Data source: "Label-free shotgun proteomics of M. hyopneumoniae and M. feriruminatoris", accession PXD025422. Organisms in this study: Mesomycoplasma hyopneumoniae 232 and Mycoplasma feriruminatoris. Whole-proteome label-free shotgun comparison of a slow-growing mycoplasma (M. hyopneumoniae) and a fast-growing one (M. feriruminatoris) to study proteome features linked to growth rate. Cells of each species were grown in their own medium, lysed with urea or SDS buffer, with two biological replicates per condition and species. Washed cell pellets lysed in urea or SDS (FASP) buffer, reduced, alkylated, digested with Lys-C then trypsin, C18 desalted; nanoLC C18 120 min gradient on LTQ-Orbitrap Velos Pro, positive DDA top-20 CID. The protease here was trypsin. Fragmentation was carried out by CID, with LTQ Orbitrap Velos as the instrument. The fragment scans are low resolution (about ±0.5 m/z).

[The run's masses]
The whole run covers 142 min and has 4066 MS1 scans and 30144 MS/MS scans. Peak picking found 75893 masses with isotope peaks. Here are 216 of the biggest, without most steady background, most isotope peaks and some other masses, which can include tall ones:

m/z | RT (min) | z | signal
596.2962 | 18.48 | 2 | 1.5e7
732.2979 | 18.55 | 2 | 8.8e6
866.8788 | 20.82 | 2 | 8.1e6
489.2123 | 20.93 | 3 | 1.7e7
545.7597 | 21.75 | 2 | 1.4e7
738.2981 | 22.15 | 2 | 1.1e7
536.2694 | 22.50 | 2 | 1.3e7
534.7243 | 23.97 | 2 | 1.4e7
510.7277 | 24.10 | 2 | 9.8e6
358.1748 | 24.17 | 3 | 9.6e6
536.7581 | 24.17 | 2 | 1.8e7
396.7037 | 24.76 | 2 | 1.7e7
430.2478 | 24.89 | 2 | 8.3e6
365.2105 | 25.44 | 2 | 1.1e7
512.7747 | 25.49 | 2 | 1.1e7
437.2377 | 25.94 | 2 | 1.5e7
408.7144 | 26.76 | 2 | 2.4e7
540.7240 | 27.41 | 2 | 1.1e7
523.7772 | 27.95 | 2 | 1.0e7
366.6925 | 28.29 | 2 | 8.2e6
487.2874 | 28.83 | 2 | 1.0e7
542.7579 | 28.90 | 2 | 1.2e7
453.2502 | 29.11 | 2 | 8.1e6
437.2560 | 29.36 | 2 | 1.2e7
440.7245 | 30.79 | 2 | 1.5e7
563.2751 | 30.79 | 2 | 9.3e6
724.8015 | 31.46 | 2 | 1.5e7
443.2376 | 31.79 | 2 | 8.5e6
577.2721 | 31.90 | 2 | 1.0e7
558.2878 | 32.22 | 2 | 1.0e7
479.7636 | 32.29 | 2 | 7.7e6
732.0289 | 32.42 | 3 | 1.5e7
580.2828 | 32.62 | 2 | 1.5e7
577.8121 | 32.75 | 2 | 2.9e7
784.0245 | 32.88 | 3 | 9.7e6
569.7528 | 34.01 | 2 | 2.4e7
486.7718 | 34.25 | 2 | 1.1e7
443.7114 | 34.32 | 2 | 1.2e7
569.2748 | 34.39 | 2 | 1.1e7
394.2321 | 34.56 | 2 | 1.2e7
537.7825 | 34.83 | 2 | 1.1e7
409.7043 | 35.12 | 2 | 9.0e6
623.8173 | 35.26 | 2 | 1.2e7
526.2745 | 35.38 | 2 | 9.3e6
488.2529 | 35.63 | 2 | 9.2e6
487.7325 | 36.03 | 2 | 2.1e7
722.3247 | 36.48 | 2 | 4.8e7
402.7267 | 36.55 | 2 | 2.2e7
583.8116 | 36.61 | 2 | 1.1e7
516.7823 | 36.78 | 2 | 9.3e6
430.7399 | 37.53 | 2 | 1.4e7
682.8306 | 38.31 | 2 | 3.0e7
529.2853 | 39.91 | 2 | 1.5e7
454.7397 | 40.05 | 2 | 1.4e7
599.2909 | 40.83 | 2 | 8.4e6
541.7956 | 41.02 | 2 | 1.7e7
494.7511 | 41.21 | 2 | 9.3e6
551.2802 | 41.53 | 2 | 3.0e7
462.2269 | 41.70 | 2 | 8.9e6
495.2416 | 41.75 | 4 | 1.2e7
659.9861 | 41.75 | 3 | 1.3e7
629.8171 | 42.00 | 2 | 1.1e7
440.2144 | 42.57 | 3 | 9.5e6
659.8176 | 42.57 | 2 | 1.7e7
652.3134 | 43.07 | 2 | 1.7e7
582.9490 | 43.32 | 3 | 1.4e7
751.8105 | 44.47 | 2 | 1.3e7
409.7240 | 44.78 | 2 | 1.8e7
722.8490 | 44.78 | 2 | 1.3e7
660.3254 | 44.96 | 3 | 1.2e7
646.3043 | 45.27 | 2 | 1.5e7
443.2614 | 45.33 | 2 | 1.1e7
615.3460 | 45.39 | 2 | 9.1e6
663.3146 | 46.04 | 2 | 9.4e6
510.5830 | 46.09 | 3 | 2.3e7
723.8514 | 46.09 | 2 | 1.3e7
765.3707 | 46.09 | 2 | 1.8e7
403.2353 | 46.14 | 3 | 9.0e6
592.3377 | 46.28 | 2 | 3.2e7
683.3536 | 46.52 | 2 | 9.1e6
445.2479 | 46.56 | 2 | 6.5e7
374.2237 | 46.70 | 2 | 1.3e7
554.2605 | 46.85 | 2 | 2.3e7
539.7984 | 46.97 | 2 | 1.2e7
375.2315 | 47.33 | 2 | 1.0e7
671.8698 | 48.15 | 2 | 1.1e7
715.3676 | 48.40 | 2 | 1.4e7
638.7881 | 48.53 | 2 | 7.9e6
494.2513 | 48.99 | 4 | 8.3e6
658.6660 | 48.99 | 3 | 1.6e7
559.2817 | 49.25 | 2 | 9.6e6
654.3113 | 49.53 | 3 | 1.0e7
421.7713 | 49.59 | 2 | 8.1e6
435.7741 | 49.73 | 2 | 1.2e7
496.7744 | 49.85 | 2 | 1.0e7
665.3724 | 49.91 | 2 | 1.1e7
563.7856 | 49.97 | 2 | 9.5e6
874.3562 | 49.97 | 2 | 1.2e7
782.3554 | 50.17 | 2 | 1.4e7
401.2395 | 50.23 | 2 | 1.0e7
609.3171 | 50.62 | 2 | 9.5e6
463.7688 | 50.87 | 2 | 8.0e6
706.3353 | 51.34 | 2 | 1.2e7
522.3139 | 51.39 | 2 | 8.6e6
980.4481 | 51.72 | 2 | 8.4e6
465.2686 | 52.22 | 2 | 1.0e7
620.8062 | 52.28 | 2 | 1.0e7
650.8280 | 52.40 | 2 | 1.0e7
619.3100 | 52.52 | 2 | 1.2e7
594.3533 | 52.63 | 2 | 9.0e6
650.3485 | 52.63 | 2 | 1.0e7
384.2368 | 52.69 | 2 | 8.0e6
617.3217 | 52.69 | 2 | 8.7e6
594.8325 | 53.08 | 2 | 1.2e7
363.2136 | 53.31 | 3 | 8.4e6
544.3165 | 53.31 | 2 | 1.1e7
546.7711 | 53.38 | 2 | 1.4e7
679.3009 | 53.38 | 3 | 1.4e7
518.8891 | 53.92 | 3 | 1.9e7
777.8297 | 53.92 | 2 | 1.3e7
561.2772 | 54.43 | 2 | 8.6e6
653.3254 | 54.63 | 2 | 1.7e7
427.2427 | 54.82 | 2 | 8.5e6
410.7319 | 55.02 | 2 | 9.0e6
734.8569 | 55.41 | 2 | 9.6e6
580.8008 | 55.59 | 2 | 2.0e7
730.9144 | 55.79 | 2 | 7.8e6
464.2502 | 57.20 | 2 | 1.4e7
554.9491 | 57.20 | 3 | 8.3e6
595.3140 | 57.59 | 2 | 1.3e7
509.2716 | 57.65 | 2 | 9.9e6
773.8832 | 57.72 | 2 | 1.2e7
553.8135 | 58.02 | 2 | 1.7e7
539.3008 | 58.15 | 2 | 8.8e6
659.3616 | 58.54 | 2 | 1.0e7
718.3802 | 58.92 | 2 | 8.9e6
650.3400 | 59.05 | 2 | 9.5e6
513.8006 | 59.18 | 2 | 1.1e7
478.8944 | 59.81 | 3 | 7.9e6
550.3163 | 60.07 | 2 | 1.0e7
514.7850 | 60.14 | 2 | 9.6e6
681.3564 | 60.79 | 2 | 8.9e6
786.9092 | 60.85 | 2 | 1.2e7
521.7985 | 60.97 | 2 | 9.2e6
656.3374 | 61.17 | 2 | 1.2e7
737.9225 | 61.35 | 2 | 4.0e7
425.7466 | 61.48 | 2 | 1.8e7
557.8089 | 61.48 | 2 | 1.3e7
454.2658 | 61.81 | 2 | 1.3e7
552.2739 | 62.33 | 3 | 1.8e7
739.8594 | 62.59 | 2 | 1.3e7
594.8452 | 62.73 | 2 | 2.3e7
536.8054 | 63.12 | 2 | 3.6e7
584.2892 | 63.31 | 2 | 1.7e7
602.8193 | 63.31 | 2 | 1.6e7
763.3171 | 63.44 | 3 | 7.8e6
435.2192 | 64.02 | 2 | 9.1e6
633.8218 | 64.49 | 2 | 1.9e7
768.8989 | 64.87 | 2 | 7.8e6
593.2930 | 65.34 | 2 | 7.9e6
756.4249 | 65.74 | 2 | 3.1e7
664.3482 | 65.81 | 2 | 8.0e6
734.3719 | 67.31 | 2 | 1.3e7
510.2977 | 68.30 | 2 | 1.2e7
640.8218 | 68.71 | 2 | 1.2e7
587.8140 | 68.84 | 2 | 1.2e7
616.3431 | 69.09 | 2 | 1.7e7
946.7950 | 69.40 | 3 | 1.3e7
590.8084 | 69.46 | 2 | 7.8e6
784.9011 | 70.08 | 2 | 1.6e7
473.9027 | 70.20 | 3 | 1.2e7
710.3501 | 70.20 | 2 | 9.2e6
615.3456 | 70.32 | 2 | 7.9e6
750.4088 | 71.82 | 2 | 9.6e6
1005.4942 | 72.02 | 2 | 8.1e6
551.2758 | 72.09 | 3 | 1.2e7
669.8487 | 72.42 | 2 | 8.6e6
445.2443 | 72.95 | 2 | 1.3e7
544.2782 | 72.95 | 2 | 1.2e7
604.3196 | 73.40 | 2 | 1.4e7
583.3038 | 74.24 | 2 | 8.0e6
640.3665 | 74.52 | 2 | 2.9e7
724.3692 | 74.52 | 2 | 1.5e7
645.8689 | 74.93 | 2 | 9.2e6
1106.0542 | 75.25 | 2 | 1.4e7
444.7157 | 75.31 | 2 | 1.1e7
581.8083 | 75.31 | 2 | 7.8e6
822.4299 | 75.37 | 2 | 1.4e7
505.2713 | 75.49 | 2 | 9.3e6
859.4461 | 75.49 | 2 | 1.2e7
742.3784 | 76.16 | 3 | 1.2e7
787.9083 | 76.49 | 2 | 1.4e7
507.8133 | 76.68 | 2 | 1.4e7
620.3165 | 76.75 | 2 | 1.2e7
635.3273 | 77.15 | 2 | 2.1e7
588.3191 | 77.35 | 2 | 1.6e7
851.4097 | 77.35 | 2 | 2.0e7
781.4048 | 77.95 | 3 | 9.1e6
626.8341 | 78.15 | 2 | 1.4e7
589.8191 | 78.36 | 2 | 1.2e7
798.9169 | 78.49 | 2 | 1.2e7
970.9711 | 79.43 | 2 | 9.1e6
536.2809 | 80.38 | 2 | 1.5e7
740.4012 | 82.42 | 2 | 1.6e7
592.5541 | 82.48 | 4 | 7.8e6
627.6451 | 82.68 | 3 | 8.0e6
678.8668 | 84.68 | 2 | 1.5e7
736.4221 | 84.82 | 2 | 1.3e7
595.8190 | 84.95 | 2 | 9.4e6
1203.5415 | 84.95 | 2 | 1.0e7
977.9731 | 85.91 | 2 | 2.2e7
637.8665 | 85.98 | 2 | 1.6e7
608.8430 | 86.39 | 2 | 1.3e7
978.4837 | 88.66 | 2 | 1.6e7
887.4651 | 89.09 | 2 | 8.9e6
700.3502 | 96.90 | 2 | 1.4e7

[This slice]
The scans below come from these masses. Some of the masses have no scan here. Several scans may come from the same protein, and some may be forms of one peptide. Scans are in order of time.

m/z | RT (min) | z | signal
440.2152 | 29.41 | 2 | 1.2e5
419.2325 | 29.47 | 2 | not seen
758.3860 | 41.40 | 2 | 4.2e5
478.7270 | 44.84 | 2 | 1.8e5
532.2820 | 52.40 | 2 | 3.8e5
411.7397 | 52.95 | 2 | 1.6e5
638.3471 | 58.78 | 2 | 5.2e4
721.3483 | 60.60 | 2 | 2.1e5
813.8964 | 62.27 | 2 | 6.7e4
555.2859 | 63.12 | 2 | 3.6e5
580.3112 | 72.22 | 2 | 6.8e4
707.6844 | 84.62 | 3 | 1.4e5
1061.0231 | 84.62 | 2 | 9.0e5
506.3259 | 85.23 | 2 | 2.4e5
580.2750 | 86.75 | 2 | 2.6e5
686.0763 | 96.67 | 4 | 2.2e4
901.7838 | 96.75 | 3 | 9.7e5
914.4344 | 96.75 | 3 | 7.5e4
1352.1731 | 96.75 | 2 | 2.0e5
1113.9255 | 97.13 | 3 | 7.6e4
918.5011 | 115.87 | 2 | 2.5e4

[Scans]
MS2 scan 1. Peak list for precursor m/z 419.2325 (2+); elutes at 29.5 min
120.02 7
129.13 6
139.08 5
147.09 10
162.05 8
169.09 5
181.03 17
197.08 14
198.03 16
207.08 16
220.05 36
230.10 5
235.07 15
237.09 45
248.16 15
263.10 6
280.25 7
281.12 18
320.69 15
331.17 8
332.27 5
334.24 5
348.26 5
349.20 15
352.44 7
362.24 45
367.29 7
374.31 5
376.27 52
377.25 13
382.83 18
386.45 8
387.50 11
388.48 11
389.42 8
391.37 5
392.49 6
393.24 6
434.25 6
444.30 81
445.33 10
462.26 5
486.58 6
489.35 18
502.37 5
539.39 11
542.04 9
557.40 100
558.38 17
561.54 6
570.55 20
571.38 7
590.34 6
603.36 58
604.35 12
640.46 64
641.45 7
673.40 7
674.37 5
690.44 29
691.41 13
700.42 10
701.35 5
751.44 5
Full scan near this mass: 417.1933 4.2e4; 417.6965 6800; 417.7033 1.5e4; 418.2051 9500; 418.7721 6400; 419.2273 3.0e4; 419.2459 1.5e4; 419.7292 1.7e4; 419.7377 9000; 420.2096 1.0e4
Best hit: unknown

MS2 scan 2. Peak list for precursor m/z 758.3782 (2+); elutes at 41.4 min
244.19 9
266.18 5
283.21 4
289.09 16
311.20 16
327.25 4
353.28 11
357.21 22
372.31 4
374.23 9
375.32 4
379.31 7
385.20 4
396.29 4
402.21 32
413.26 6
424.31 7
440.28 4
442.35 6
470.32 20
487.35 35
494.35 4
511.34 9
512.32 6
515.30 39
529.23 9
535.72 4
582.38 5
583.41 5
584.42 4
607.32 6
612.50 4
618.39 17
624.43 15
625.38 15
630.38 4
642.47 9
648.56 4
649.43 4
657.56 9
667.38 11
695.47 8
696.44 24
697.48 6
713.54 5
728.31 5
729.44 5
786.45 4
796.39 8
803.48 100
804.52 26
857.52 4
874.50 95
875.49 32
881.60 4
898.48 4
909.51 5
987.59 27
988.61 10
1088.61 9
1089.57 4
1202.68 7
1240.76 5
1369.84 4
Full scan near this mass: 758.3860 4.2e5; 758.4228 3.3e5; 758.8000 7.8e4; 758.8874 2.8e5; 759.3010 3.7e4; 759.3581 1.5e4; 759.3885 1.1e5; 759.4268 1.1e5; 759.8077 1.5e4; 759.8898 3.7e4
Best hit: IAENTLAGQNEVEK
Estimated probability: 90%
Alternative assignments: none found
Peak labels:
m/z 375.32: y3
m/z 618.39: y5
m/z 803.48: y7
m/z 402.21: y7 2+
m/z 874.50: y8
m/z 987.59: y9
m/z 494.35: y9 2+
m/z 1088.61: y10
m/z 1202.68: y11
m/z 529.23: b5
m/z 642.47: b6
m/z 713.54: b7
m/z 898.48: b9
m/z 1240.76: b12
m/z 1369.84: b13
m/z 357.21: y3-H2O
m/z 487.35: y4-NH3
m/z 786.45: y7-NH3
m/z 857.52: y8-NH3
m/z 657.56: y12-H2O 2+
m/z 511.34: b5-H2O
m/z 624.43: b6-H2O
m/z 695.47: b7-H2O
m/z 696.44: b7-NH3
m/z 881.60: b9-NH3
m/z 697.48: b7-NH3 iso1
m/z 804.52: y7 iso1
m/z 875.49: y8 iso1
m/z 988.61: y9 iso1
m/z 1089.57: y10 iso1

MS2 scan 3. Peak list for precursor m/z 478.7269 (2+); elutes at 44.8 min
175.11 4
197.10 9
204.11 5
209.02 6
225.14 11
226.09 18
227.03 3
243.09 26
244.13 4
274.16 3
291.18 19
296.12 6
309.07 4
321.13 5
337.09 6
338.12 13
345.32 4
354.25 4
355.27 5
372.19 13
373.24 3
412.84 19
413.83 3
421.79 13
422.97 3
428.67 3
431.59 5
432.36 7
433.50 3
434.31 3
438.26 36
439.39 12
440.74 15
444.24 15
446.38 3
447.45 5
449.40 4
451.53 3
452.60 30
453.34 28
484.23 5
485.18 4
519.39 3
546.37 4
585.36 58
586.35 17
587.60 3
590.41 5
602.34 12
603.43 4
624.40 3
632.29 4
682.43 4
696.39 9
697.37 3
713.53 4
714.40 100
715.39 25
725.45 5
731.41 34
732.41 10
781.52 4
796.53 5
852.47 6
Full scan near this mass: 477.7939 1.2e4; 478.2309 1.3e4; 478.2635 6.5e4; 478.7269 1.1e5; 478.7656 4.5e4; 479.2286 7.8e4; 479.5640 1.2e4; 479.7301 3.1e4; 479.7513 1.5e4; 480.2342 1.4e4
Best hit: NQEFFSGK
Estimated probability: 99%
Alternative assignments: none found
Peak labels:
m/z 204.11: y2
m/z 291.18: y3
m/z 438.26: y4
m/z 585.36: y5
m/z 714.40: y6
m/z 421.79: y7 2+
m/z 243.09: b2
m/z 372.19: b3
m/z 519.39: b4
m/z 274.16: y3-NH3
m/z 696.39: y6-H2O
m/z 412.84: y7-H2O 2+
m/z 225.14: b2-H2O
m/z 226.09: b2-NH3
m/z 354.25: b3-H2O
m/z 355.27: b3-NH3
m/z 373.24: b3 iso1
m/z 439.39: y4 iso1
m/z 586.35: y5 iso1
m/z 715.39: y6 iso1

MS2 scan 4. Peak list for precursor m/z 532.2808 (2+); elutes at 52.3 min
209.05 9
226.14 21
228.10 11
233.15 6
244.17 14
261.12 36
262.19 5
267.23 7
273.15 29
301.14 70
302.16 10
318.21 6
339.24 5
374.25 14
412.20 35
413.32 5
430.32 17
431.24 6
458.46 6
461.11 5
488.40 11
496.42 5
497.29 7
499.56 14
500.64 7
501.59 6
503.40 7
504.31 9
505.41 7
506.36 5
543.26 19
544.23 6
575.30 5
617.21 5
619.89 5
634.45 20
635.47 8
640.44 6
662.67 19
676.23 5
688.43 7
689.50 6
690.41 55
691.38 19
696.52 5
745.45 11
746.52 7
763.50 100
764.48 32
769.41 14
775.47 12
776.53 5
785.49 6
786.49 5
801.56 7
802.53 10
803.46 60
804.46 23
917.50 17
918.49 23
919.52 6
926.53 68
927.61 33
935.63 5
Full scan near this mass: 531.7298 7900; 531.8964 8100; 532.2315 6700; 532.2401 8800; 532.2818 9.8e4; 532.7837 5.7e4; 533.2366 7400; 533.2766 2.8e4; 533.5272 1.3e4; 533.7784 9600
Best hit: HYEIFINK
Estimated probability: 99%
Alternative assignments: none found
Peak labels:
m/z 261.12: y2
m/z 374.25: y3
m/z 634.45: y5
m/z 763.50: y6
m/z 926.53: y7
m/z 301.14: b2
m/z 430.32: b3
m/z 543.26: b4
m/z 690.41: b5
m/z 803.46: b6
m/z 917.50: b7
m/z 244.17: y2-NH3
m/z 504.31: y4-NH3
m/z 745.45: y6-H2O
m/z 412.20: b3-H2O
m/z 785.49: b6-H2O
m/z 273.15: a2
m/z 775.47: a6
m/z 413.32: b3-H2O iso1
m/z 431.24: b3 iso1
m/z 544.23: b4 iso1
m/z 635.47: y5 iso1
m/z 691.38: b5 iso1
m/z 764.48: y6 iso1
m/z 804.46: b6 iso1
m/z 927.61: y7 iso1

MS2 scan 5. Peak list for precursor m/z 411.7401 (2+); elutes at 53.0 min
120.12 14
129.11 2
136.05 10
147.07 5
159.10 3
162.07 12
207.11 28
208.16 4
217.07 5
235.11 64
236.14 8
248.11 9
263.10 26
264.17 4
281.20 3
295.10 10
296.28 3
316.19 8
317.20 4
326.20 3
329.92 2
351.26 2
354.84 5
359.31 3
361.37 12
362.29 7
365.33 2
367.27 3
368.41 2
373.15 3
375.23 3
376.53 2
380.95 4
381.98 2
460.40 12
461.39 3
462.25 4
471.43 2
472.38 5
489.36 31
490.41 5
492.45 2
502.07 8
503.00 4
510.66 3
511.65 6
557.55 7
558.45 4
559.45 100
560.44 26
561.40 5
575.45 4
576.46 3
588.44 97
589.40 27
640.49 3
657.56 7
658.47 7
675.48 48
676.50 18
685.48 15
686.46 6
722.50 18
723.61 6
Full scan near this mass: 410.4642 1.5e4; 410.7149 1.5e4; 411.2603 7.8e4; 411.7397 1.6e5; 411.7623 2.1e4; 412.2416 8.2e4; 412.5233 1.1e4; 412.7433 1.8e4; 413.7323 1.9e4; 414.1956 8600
Best hit: FSVQLTK
Estimated probability: 98%
Alternative assignments: none found
Peak labels:
m/z 147.07: y1
m/z 248.11: y2
m/z 361.37: y3
m/z 489.36: y4
m/z 588.44: y5
m/z 295.10: y5 2+
m/z 675.48: y6
m/z 235.11: b2
m/z 462.25: b4
m/z 575.45: b5
m/z 471.43: y4-H2O
m/z 472.38: y4-NH3
m/z 217.07: b2-H2O
m/z 316.19: b3-H2O
m/z 207.11: a2
m/z 490.41: y4 iso1
m/z 589.40: y5 iso1

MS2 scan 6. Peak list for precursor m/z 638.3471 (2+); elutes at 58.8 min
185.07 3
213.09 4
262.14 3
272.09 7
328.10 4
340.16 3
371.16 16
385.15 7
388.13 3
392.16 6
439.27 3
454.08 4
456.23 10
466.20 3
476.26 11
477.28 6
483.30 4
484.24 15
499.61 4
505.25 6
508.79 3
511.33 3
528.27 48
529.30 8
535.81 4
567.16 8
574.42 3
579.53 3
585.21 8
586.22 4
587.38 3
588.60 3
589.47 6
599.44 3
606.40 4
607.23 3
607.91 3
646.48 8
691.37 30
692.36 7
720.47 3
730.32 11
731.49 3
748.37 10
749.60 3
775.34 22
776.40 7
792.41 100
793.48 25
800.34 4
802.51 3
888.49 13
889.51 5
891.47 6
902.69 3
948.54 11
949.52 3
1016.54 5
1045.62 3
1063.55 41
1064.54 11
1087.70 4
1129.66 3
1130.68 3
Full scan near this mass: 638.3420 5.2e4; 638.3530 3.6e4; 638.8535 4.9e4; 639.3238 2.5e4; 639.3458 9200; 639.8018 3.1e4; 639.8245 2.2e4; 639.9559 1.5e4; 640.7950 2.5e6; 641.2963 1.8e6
Best hit: VIDGVTYPGNIK
Estimated probability: 90%
Alternative assignments: none found
Peak labels:
m/z 528.27: y5
m/z 691.37: y6
m/z 792.41: y7
m/z 891.47: y8
m/z 948.54: y9
m/z 1063.55: y10
m/z 213.09: b2
m/z 328.10: b3
m/z 385.15: b4
m/z 484.24: b5
m/z 585.21: b6
m/z 748.37: b7
m/z 1016.54: b10
m/z 1129.66: b11
m/z 511.33: y5-NH3
m/z 775.34: y7-NH3
m/z 567.16: b6-H2O
m/z 730.32: b7-H2O
m/z 185.07: a2
m/z 456.23: a5
m/z 529.30: y5 iso1
m/z 586.22: b6 iso1
m/z 692.36: y6 iso1
m/z 731.49: b7-H2O iso1
m/z 776.40: y7-NH3 iso1
m/z 793.48: y7 iso1
m/z 949.52: y9 iso1
m/z 1064.54: y10 iso1
m/z 1130.68: b11 iso1

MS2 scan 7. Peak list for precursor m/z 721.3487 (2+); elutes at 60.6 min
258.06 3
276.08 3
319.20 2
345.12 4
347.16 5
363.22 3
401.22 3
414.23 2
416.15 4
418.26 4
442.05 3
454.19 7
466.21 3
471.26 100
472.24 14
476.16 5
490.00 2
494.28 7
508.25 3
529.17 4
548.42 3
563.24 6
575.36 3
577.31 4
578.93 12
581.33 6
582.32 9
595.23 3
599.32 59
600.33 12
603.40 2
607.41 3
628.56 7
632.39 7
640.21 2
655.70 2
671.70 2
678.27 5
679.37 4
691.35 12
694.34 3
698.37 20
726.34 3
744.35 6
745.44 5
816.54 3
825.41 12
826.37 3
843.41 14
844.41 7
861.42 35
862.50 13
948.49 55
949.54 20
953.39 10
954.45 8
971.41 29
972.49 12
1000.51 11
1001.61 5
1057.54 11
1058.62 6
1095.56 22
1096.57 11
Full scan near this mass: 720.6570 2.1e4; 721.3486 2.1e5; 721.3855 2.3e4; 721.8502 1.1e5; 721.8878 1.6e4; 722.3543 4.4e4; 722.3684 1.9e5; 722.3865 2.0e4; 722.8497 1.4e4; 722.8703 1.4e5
Best hit: MSGAFSYVQPQAR
Estimated probability: 99%
Alternative assignments: none found
Peak labels:
m/z 471.26: y4
m/z 599.32: y5
m/z 698.37: y6
m/z 861.42: y7
m/z 948.49: y8
m/z 1095.56: y9
m/z 548.42: y9 2+
m/z 276.08: b3
m/z 347.16: b4
m/z 494.28: b5
m/z 744.35: b7
m/z 843.41: b8
m/z 971.41: b9
m/z 454.19: y4-NH3
m/z 582.32: y5-NH3
m/z 258.06: b3-H2O
m/z 476.16: b5-H2O
m/z 563.24: b6-H2O
m/z 726.34: b7-H2O
m/z 825.41: b8-H2O
m/z 953.39: b9-H2O
m/z 319.20: a4
m/z 466.21: a5
m/z 472.24: y4 iso1
m/z 600.33: y5 iso1
m/z 826.37: b8-H2O iso1
m/z 862.50: y7 iso1
m/z 949.54: y8 iso1
m/z 972.49: b9 iso1
m/z 1096.57: y9 iso1

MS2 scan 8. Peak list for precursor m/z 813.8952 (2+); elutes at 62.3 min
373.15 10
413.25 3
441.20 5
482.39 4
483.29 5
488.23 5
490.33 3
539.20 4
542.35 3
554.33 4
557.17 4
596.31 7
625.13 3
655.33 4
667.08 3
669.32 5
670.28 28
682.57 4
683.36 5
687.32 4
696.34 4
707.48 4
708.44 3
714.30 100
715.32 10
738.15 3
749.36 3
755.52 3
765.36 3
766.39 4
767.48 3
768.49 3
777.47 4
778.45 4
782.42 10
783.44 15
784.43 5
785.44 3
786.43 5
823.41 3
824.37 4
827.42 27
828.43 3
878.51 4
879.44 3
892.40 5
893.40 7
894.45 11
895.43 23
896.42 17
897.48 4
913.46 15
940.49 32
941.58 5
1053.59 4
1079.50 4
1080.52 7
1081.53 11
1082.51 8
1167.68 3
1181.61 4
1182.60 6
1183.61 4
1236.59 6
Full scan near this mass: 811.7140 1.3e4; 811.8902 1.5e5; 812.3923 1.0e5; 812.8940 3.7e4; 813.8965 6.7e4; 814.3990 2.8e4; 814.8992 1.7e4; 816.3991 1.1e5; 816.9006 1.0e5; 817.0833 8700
Best hit: QSDENIILPEDPEK
Estimated probability: 99%
Alternative assignments: none found
Peak labels:
m/z 373.15: y3
m/z 488.23: y4
m/z 714.30: y6
m/z 827.42: y7
m/z 940.49: y8
m/z 1053.59: y9
m/z 1167.68: y10
m/z 687.32: b6
m/z 913.46: b8
m/z 696.34: y6-H2O
m/z 557.17: b5-NH3
m/z 669.32: b6-H2O
m/z 670.28: b6-NH3
m/z 782.42: b7-H2O
m/z 783.44: b7-NH3
m/z 895.43: b8-H2O
m/z 1236.59: b11-H2O
m/z 715.32: y6 iso1
m/z 784.43: b7-NH3 iso1
m/z 828.43: y7 iso1
m/z 941.58: y8 iso1

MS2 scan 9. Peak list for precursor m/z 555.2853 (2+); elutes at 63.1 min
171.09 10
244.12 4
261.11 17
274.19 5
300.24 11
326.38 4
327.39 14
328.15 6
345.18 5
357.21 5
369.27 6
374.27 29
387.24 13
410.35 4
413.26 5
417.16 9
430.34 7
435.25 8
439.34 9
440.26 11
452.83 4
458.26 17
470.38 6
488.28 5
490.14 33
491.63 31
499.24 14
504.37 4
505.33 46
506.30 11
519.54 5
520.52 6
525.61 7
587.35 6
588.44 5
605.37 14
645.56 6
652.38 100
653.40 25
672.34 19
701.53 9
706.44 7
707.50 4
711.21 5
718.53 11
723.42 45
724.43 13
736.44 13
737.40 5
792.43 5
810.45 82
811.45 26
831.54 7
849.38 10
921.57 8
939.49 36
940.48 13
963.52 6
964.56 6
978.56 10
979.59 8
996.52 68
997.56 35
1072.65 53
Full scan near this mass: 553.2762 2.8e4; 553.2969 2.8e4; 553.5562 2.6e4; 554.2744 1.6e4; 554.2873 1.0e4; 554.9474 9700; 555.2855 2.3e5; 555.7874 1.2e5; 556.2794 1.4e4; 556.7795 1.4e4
Best hit: IGESAFMLNK
Estimated probability: 99%
Alternative assignments: none found
Peak labels:
m/z 261.11: y2
m/z 374.27: y3
m/z 505.33: y4
m/z 652.38: y5
m/z 723.42: y6
m/z 810.45: y7
m/z 939.49: y8
m/z 470.38: y8 2+
m/z 996.52: y9
m/z 499.24: y9 2+
m/z 171.09: b2
m/z 300.24: b3
m/z 387.24: b4
m/z 458.26: b5
m/z 605.37: b6
m/z 736.44: b7
m/z 849.38: b8
m/z 963.52: b9
m/z 244.12: y2-NH3
m/z 357.21: y3-NH3
m/z 488.28: y4-NH3
m/z 706.44: y6-NH3
m/z 792.43: y7-H2O
m/z 921.57: y8-H2O
m/z 978.56: y9-H2O
m/z 369.27: b4-H2O
m/z 440.26: b5-H2O
m/z 587.35: b6-H2O
m/z 831.54: b8-H2O
m/z 430.34: a5
m/z 506.30: y4 iso1
m/z 653.40: y5 iso1
m/z 707.50: y6-NH3 iso1
m/z 724.43: y6 iso1
m/z 737.40: b7 iso1
m/z 811.45: y7 iso1
m/z 940.48: y8 iso1
m/z 997.56: y9 iso1

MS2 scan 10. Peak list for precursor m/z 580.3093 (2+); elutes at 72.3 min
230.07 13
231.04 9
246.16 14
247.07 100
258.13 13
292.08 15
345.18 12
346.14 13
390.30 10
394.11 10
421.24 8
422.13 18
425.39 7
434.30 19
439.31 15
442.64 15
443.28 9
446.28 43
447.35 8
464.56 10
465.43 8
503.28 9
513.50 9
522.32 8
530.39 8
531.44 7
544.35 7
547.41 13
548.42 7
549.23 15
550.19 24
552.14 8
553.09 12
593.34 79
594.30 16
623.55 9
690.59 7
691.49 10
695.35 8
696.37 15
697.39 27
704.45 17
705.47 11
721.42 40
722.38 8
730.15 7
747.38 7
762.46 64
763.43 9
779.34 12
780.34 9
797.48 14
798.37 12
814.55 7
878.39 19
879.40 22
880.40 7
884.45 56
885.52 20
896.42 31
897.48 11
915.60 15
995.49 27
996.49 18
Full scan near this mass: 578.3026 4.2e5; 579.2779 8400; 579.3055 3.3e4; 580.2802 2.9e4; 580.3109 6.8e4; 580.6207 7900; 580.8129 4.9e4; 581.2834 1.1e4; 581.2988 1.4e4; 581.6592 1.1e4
Best hit: QFYQFTVVK
Estimated probability: 99%
Alternative assignments: none found
Peak labels:
m/z 246.16: y2
m/z 345.18: y3
m/z 446.28: y4
m/z 593.34: y5
m/z 721.42: y6
m/z 884.45: y7
m/z 439.31: b3
m/z 258.13: b2-H2O
m/z 421.24: b3-H2O
m/z 422.13: b3-NH3
m/z 549.23: b4-H2O
m/z 550.19: b4-NH3
m/z 696.37: b5-H2O
m/z 896.42: b7-H2O
m/z 995.49: b8-H2O
m/z 447.35: y4 iso1
m/z 594.30: y5 iso1
m/z 722.38: y6 iso1
m/z 885.52: y7 iso1
m/z 897.48: b7-H2O iso1

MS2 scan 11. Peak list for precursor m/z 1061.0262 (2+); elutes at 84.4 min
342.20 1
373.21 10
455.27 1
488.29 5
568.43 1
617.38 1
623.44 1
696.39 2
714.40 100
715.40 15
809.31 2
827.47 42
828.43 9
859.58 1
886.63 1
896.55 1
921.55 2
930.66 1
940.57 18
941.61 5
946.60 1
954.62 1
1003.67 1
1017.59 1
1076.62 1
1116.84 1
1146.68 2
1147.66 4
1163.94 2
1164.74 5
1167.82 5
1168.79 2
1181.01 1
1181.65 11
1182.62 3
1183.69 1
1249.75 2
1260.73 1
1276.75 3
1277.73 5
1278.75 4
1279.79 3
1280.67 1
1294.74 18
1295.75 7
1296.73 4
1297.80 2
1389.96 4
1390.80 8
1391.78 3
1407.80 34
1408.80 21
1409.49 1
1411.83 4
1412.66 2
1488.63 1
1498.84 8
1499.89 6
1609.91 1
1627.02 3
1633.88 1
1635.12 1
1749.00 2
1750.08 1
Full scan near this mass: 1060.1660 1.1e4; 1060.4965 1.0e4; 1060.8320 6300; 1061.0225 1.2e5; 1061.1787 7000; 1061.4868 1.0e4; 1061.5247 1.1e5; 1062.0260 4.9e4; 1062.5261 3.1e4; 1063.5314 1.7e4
Compared with scan 8, the neutral mass is about 494.26 Da heavier. Shared peaks include scan 8's y3, y4, y6, y7, y8 and y10. Shifted by that mass: scan 8's b6 to 1181.65 (b10 here), b8 to 1407.80 (b12 here).
Best hit: LFAYQSDENIILPEDPEK
Estimated probability: 99%
Alternative assignments: none found
Peak labels:
m/z 373.21: y3
m/z 488.29: y4
m/z 617.38: y5
m/z 714.40: y6
m/z 827.47: y7
m/z 940.57: y8
m/z 1167.82: y10
m/z 1411.83: y12
m/z 1498.84: y13
m/z 1627.02: y14
m/z 1181.65: b10
m/z 1294.74: b11
m/z 1407.80: b12
m/z 1633.88: b14
m/z 1164.74: b10-NH3
m/z 1276.75: b11-H2O
m/z 1277.73: b11-NH3
m/z 1389.96: b12-H2O
m/z 1390.80: b12-NH3
m/z 715.40: y6 iso1
m/z 828.43: y7 iso1
m/z 941.61: y8 iso1
m/z 1168.79: y10 iso1
m/z 1182.62: b10 iso1
m/z 1295.75: b11 iso1
m/z 1391.78: b12-NH3 iso1
m/z 1408.80: b12 iso1
m/z 1412.66: y12 iso1
m/z 1499.89: y13 iso1

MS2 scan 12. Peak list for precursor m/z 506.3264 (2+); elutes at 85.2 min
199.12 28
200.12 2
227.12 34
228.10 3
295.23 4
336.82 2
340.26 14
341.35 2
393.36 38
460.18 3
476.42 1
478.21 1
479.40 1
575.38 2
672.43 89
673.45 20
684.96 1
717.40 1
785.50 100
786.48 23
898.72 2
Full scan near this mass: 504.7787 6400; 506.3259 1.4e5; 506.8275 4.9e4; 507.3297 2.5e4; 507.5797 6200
Best hit: LILPDSLLK
Estimated probability: 99%
Alternative assignments: none found
Peak labels:
m/z 575.38: y5
m/z 672.43: y6
m/z 336.82: y6 2+
m/z 785.50: y7
m/z 393.36: y7 2+
m/z 898.72: y8
m/z 227.12: b2
m/z 340.26: b3
m/z 199.12: a2
m/z 673.45: y6 iso1
m/z 786.48: y7 iso1

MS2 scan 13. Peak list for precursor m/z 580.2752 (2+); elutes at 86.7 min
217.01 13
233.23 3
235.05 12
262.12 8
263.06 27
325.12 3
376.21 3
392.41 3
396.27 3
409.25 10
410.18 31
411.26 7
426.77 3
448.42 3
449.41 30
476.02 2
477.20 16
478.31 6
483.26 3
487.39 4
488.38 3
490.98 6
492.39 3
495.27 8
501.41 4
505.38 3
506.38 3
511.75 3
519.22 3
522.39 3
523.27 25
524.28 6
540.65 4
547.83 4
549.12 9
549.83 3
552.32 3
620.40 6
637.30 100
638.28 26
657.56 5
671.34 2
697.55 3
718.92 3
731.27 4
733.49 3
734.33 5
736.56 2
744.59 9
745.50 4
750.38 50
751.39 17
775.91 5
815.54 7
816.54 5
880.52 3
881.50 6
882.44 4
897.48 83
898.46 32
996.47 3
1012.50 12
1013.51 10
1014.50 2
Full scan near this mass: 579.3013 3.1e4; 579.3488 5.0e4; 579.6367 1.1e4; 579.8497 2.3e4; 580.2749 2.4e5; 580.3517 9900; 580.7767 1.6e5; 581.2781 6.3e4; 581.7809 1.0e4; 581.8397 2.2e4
Best hit: FDFLNNFDK
Estimated probability: 99%
Alternative assignments: none found
Peak labels:
m/z 262.12: y2
m/z 409.25: y3
m/z 637.30: y5
m/z 750.38: y6
m/z 897.48: y7
m/z 449.41: y7 2+
m/z 1012.50: y8
m/z 263.06: b2
m/z 410.18: b3
m/z 751.39: b6
m/z 734.33: b6-NH3
m/z 996.47: b8-NH3
m/z 235.05: a2
m/z 495.27: a4
m/z 523.27: y4 or b4
m/z 411.26: b3 iso1
m/z 638.28: y5 iso1

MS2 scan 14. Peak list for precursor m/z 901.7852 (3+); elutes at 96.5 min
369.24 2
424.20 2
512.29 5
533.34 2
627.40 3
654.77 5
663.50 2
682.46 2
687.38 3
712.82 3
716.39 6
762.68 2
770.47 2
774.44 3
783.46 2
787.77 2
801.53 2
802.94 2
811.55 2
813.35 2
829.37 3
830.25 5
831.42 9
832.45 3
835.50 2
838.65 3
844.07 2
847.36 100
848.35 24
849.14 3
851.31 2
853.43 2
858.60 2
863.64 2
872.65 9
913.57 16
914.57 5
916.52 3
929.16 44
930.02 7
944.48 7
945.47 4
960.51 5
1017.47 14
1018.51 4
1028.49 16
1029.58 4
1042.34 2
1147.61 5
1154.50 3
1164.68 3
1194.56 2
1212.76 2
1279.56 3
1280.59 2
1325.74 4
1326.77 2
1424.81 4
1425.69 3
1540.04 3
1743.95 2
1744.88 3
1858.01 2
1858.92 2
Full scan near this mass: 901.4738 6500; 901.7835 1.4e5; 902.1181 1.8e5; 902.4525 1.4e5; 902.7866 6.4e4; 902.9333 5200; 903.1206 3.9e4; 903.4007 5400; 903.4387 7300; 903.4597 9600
Best hit: IIGITDSNVDPSLVDFGIPANDDSTK
Estimated probability: 90%
Alternative assignments: none found
Peak labels:
m/z 847.36: y8
m/z 424.20: y8 2+
m/z 960.51: y9
m/z 1017.47: y10
m/z 1164.68: y11
m/z 1279.56: y12
m/z 838.65: y16 2+
m/z 913.57: b9
m/z 1028.49: b10
m/z 1325.74: b13
m/z 1424.81: b14
m/z 1743.95: b17
m/z 872.65: b17 2+
m/z 929.16: b18 2+
m/z 1147.61: y11-NH3
m/z 1194.56: b12-H2O
m/z 863.64: b17-H2O 2+
m/z 848.35: y8 iso1
m/z 914.57: b9 iso1
m/z 1018.51: y10 iso1
m/z 1029.58: b10 iso1
m/z 1280.59: y12 iso1
m/z 1326.77: b13 iso1
m/z 1425.69: b14 iso1
m/z 1744.88: b17 iso1

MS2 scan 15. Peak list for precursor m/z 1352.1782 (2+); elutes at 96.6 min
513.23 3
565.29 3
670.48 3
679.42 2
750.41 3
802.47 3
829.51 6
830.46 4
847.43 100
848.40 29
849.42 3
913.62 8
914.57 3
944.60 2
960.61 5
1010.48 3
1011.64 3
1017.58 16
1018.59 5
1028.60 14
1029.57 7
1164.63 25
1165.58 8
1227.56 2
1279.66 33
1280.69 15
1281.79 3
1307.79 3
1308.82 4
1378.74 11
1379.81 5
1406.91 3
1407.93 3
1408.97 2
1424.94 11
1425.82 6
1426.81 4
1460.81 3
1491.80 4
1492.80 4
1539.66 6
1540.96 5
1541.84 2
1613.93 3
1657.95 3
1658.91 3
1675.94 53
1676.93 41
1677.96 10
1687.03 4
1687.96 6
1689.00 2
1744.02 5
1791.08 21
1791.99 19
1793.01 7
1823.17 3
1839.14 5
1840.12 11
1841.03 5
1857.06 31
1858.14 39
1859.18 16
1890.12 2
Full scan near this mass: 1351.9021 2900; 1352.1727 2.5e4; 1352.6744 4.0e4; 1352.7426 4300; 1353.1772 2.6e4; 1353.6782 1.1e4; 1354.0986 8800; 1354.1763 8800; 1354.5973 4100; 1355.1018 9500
Same neutral mass as scan 14, in a different charge state and at about the same time. Recurring here: that scan's b10, b14, b17, y8, y9, y10, y11 and y12.
Best hit: IIGITDSNVDPSLVDFGIPANDDSTK
Estimated probability: 99%
Alternative assignments: none found
Peak labels:
m/z 565.29: y5
m/z 679.42: y6
m/z 750.41: y7
m/z 847.43: y8
m/z 960.61: y9
m/z 1017.58: y10
m/z 1164.63: y11
m/z 1279.66: y12
m/z 1378.74: y13
m/z 1491.80: y14
m/z 1675.94: y16
m/z 1791.08: y17
m/z 1890.12: y18
m/z 913.62: b9
m/z 1028.60: b10
m/z 1424.94: b14
m/z 1687.03: b16
m/z 1744.02: b17
m/z 1857.06: b18
m/z 1657.95: y16-H2O
m/z 1307.79: b13-H2O
m/z 1308.82: b13-NH3
m/z 1406.91: b14-H2O
m/z 1407.93: b14-NH3
m/z 1839.14: b18-H2O
m/z 1840.12: b18-NH3
m/z 848.40: y8 iso1
m/z 914.57: b9 iso1
m/z 1018.59: y10 iso1
m/z 1029.57: b10 iso1
m/z 1165.58: y11 iso1
m/z 1280.69: y12 iso1
m/z 1379.81: y13 iso1
m/z 1408.97: b14-NH3 iso1
m/z 1425.82: b14 iso1
m/z 1492.80: y14 iso1
m/z 1676.93: y16 iso1
m/z 1791.99: y17 iso1
m/z 1841.03: b18-NH3 iso1
m/z 1858.14: b18 iso1

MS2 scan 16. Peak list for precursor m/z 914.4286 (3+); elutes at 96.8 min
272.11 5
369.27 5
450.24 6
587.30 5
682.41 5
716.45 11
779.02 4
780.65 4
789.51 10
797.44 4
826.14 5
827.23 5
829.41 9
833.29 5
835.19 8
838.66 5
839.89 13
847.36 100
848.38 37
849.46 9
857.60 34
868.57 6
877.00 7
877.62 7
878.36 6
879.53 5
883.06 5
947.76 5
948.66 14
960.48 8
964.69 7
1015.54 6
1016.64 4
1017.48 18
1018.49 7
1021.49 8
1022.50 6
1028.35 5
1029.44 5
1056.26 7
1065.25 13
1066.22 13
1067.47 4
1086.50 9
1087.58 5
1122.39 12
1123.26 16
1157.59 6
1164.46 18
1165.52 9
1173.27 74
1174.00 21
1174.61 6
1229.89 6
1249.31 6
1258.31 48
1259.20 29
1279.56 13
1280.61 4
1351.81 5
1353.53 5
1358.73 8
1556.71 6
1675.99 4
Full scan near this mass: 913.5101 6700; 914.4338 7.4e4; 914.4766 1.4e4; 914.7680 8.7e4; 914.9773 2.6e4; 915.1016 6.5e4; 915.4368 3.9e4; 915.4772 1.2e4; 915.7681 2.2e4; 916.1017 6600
Compared with scan 15, this peptide measures about 37.92 Da heavier. The peaks in common include scan 15's y8, y9, y10, y11 and y12.
Best hit: IIGITDSNVDPSLVDFGIPANDDSTK and a calcium ion in place of two protons (+37.947 Da), position not fixed by the fragments
Estimated probability: 90%
Alternative assignments: none found
Peak labels:
m/z 450.24: y4
m/z 847.36: y8
m/z 960.48: y9
m/z 1017.48: y10
m/z 1164.46: y11
m/z 1279.56: y12
m/z 838.66: y16 2+
m/z 964.69: y18 2+
m/z 1021.49: y19 2+
m/z 1065.25: y20 2+
m/z 1122.39: y21 2+
m/z 1173.27: y22 2+
m/z 1258.31: y24 2+
m/z 789.51: b15 2+
m/z 797.44: b8-NH3
m/z 369.27: a4
m/z 829.41: y16-H2O 2+ or y8-H2O
m/z 848.38: y8 iso1
m/z 1018.49: y10 iso1
m/z 1165.52: y11 iso1
m/z 1280.61: y12 iso1

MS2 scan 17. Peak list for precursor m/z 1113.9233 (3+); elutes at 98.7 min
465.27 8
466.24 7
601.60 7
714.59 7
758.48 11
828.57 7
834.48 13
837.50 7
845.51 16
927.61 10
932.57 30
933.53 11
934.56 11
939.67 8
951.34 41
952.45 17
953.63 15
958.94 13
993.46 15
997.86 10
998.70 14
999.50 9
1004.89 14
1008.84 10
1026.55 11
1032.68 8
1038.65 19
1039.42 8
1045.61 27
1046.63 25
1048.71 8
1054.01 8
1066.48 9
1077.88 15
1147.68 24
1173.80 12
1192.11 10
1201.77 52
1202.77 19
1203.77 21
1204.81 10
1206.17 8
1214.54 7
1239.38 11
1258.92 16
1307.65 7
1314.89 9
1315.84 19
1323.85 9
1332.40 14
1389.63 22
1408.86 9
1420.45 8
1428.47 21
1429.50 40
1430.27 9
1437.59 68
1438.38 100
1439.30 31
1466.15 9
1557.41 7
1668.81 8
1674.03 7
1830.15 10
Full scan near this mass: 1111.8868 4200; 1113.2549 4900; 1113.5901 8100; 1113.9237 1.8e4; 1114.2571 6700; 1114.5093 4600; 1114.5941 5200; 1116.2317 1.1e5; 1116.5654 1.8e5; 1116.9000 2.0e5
Best hit: unknown

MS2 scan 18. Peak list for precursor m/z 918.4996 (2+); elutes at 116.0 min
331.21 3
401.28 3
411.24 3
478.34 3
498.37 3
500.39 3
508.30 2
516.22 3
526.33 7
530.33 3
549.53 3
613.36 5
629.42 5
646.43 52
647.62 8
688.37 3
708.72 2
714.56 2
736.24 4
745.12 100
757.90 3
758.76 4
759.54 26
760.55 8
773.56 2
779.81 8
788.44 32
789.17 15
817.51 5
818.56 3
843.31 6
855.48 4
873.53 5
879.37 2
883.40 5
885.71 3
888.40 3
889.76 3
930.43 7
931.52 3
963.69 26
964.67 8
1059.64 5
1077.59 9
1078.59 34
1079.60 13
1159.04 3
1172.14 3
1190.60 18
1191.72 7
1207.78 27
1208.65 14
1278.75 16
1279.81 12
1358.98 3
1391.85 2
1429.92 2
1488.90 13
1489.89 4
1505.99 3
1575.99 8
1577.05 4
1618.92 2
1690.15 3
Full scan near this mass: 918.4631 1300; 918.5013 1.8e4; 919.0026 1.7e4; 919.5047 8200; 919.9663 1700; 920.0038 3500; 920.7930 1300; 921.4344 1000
Best hit: FISPLAEDGFLPAFLAK
Estimated probability: 99%
Alternative assignments: none found
Peak labels:
m/z 478.34: y4
m/z 549.53: y5
m/z 646.43: y6
m/z 759.54: y7
m/z 963.69: y9
m/z 1078.59: y10
m/z 1207.78: y11
m/z 1278.75: y12
m/z 1391.85: y13
m/z 1488.90: y14
m/z 745.12: y14 2+
m/z 1575.99: y15
m/z 788.44: y15 2+
m/z 873.53: b8
m/z 930.43: b9
m/z 1077.59: b10
m/z 1190.60: b11
m/z 1618.92: b15
m/z 855.48: b8-H2O
m/z 1059.64: b10-H2O
m/z 530.33: a5
m/z 647.62: y6 iso1
m/z 760.55: y7 iso1
m/z 931.52: b9 iso1
m/z 964.67: y9 iso1
m/z 1079.60: y10 iso1
m/z 1191.72: b11 iso1
m/z 1208.65: y11 iso1
m/z 1279.81: y12 iso1
m/z 1489.89: y14 iso1
m/z 1577.05: y15 iso1

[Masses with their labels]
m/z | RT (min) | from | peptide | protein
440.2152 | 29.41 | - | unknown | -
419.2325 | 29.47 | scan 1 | unknown | -
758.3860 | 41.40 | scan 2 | IAENTLAGQNEVEK | mhp310
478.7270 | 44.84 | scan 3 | NQEFFSGK | mhp254
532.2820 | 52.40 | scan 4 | HYEIFINK | mhp254
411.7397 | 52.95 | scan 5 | FSVQLTK | potE
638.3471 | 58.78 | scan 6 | VIDGVTYPGNIK | -
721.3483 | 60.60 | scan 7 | MSGAFSYVQPQAR | potE
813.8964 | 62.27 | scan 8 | QSDENIILPEDPEK | rpsB
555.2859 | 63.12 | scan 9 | IGESAFMLNK | mhp254
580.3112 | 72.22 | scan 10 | QFYQFTVVK | mhp310
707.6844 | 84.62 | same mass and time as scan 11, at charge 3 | LFAYQSDENIILPEDPEK | rpsB
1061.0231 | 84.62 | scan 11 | LFAYQSDENIILPEDPEK | rpsB
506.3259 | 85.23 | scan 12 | LILPDSLLK | mhp254
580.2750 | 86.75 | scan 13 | FDFLNNFDK | mhp254
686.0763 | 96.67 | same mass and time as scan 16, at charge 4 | IIGITDSNVDPSLVDFGIPANDDSTK and a calcium ion in place of two protons (+37.947 Da), position not fixed by the fragments | rpsB
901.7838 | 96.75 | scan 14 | IIGITDSNVDPSLVDFGIPANDDSTK | rpsB
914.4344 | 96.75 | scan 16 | IIGITDSNVDPSLVDFGIPANDDSTK with a calcium ion in place of two protons (+37.947 Da) (unlocalised) | rpsB
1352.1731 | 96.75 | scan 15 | IIGITDSNVDPSLVDFGIPANDDSTK | rpsB
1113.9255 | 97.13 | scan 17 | unknown | -
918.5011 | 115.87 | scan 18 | FISPLAEDGFLPAFLAK | potE

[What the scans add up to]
- Scans 2 and 10: 2 peptides of Uncharacterized protein (mhp310, Q600Z3, Mesomycoplasma hyopneumoniae). These scans cover residues 254-267 and 277-285 of its 380 residues.
- Scans 3, 4, 9, 12 and 13: 5 peptides of Leucine-rich repeat domain-containing protein (mhp254, Q601E8, Mesomycoplasma hyopneumoniae). These scans cover residues 17-24, 51-69, 183-191 and 232-239 of its 263 residues.
- Scans 5, 7 and 18: 3 peptides of Amino acid permease (potE, Q601A2, Mesomycoplasma hyopneumoniae). These scans cover residues 282-311 and 438-444 of its 449 residues.
- Scans 8, 11, 14, 15 and 16: 3 peptides of Small ribosomal subunit protein uS2 (rpsB, Q601Z3, Mesomycoplasma hyopneumoniae). These scans cover residues 218-243 and 265-282 of its 318 residues.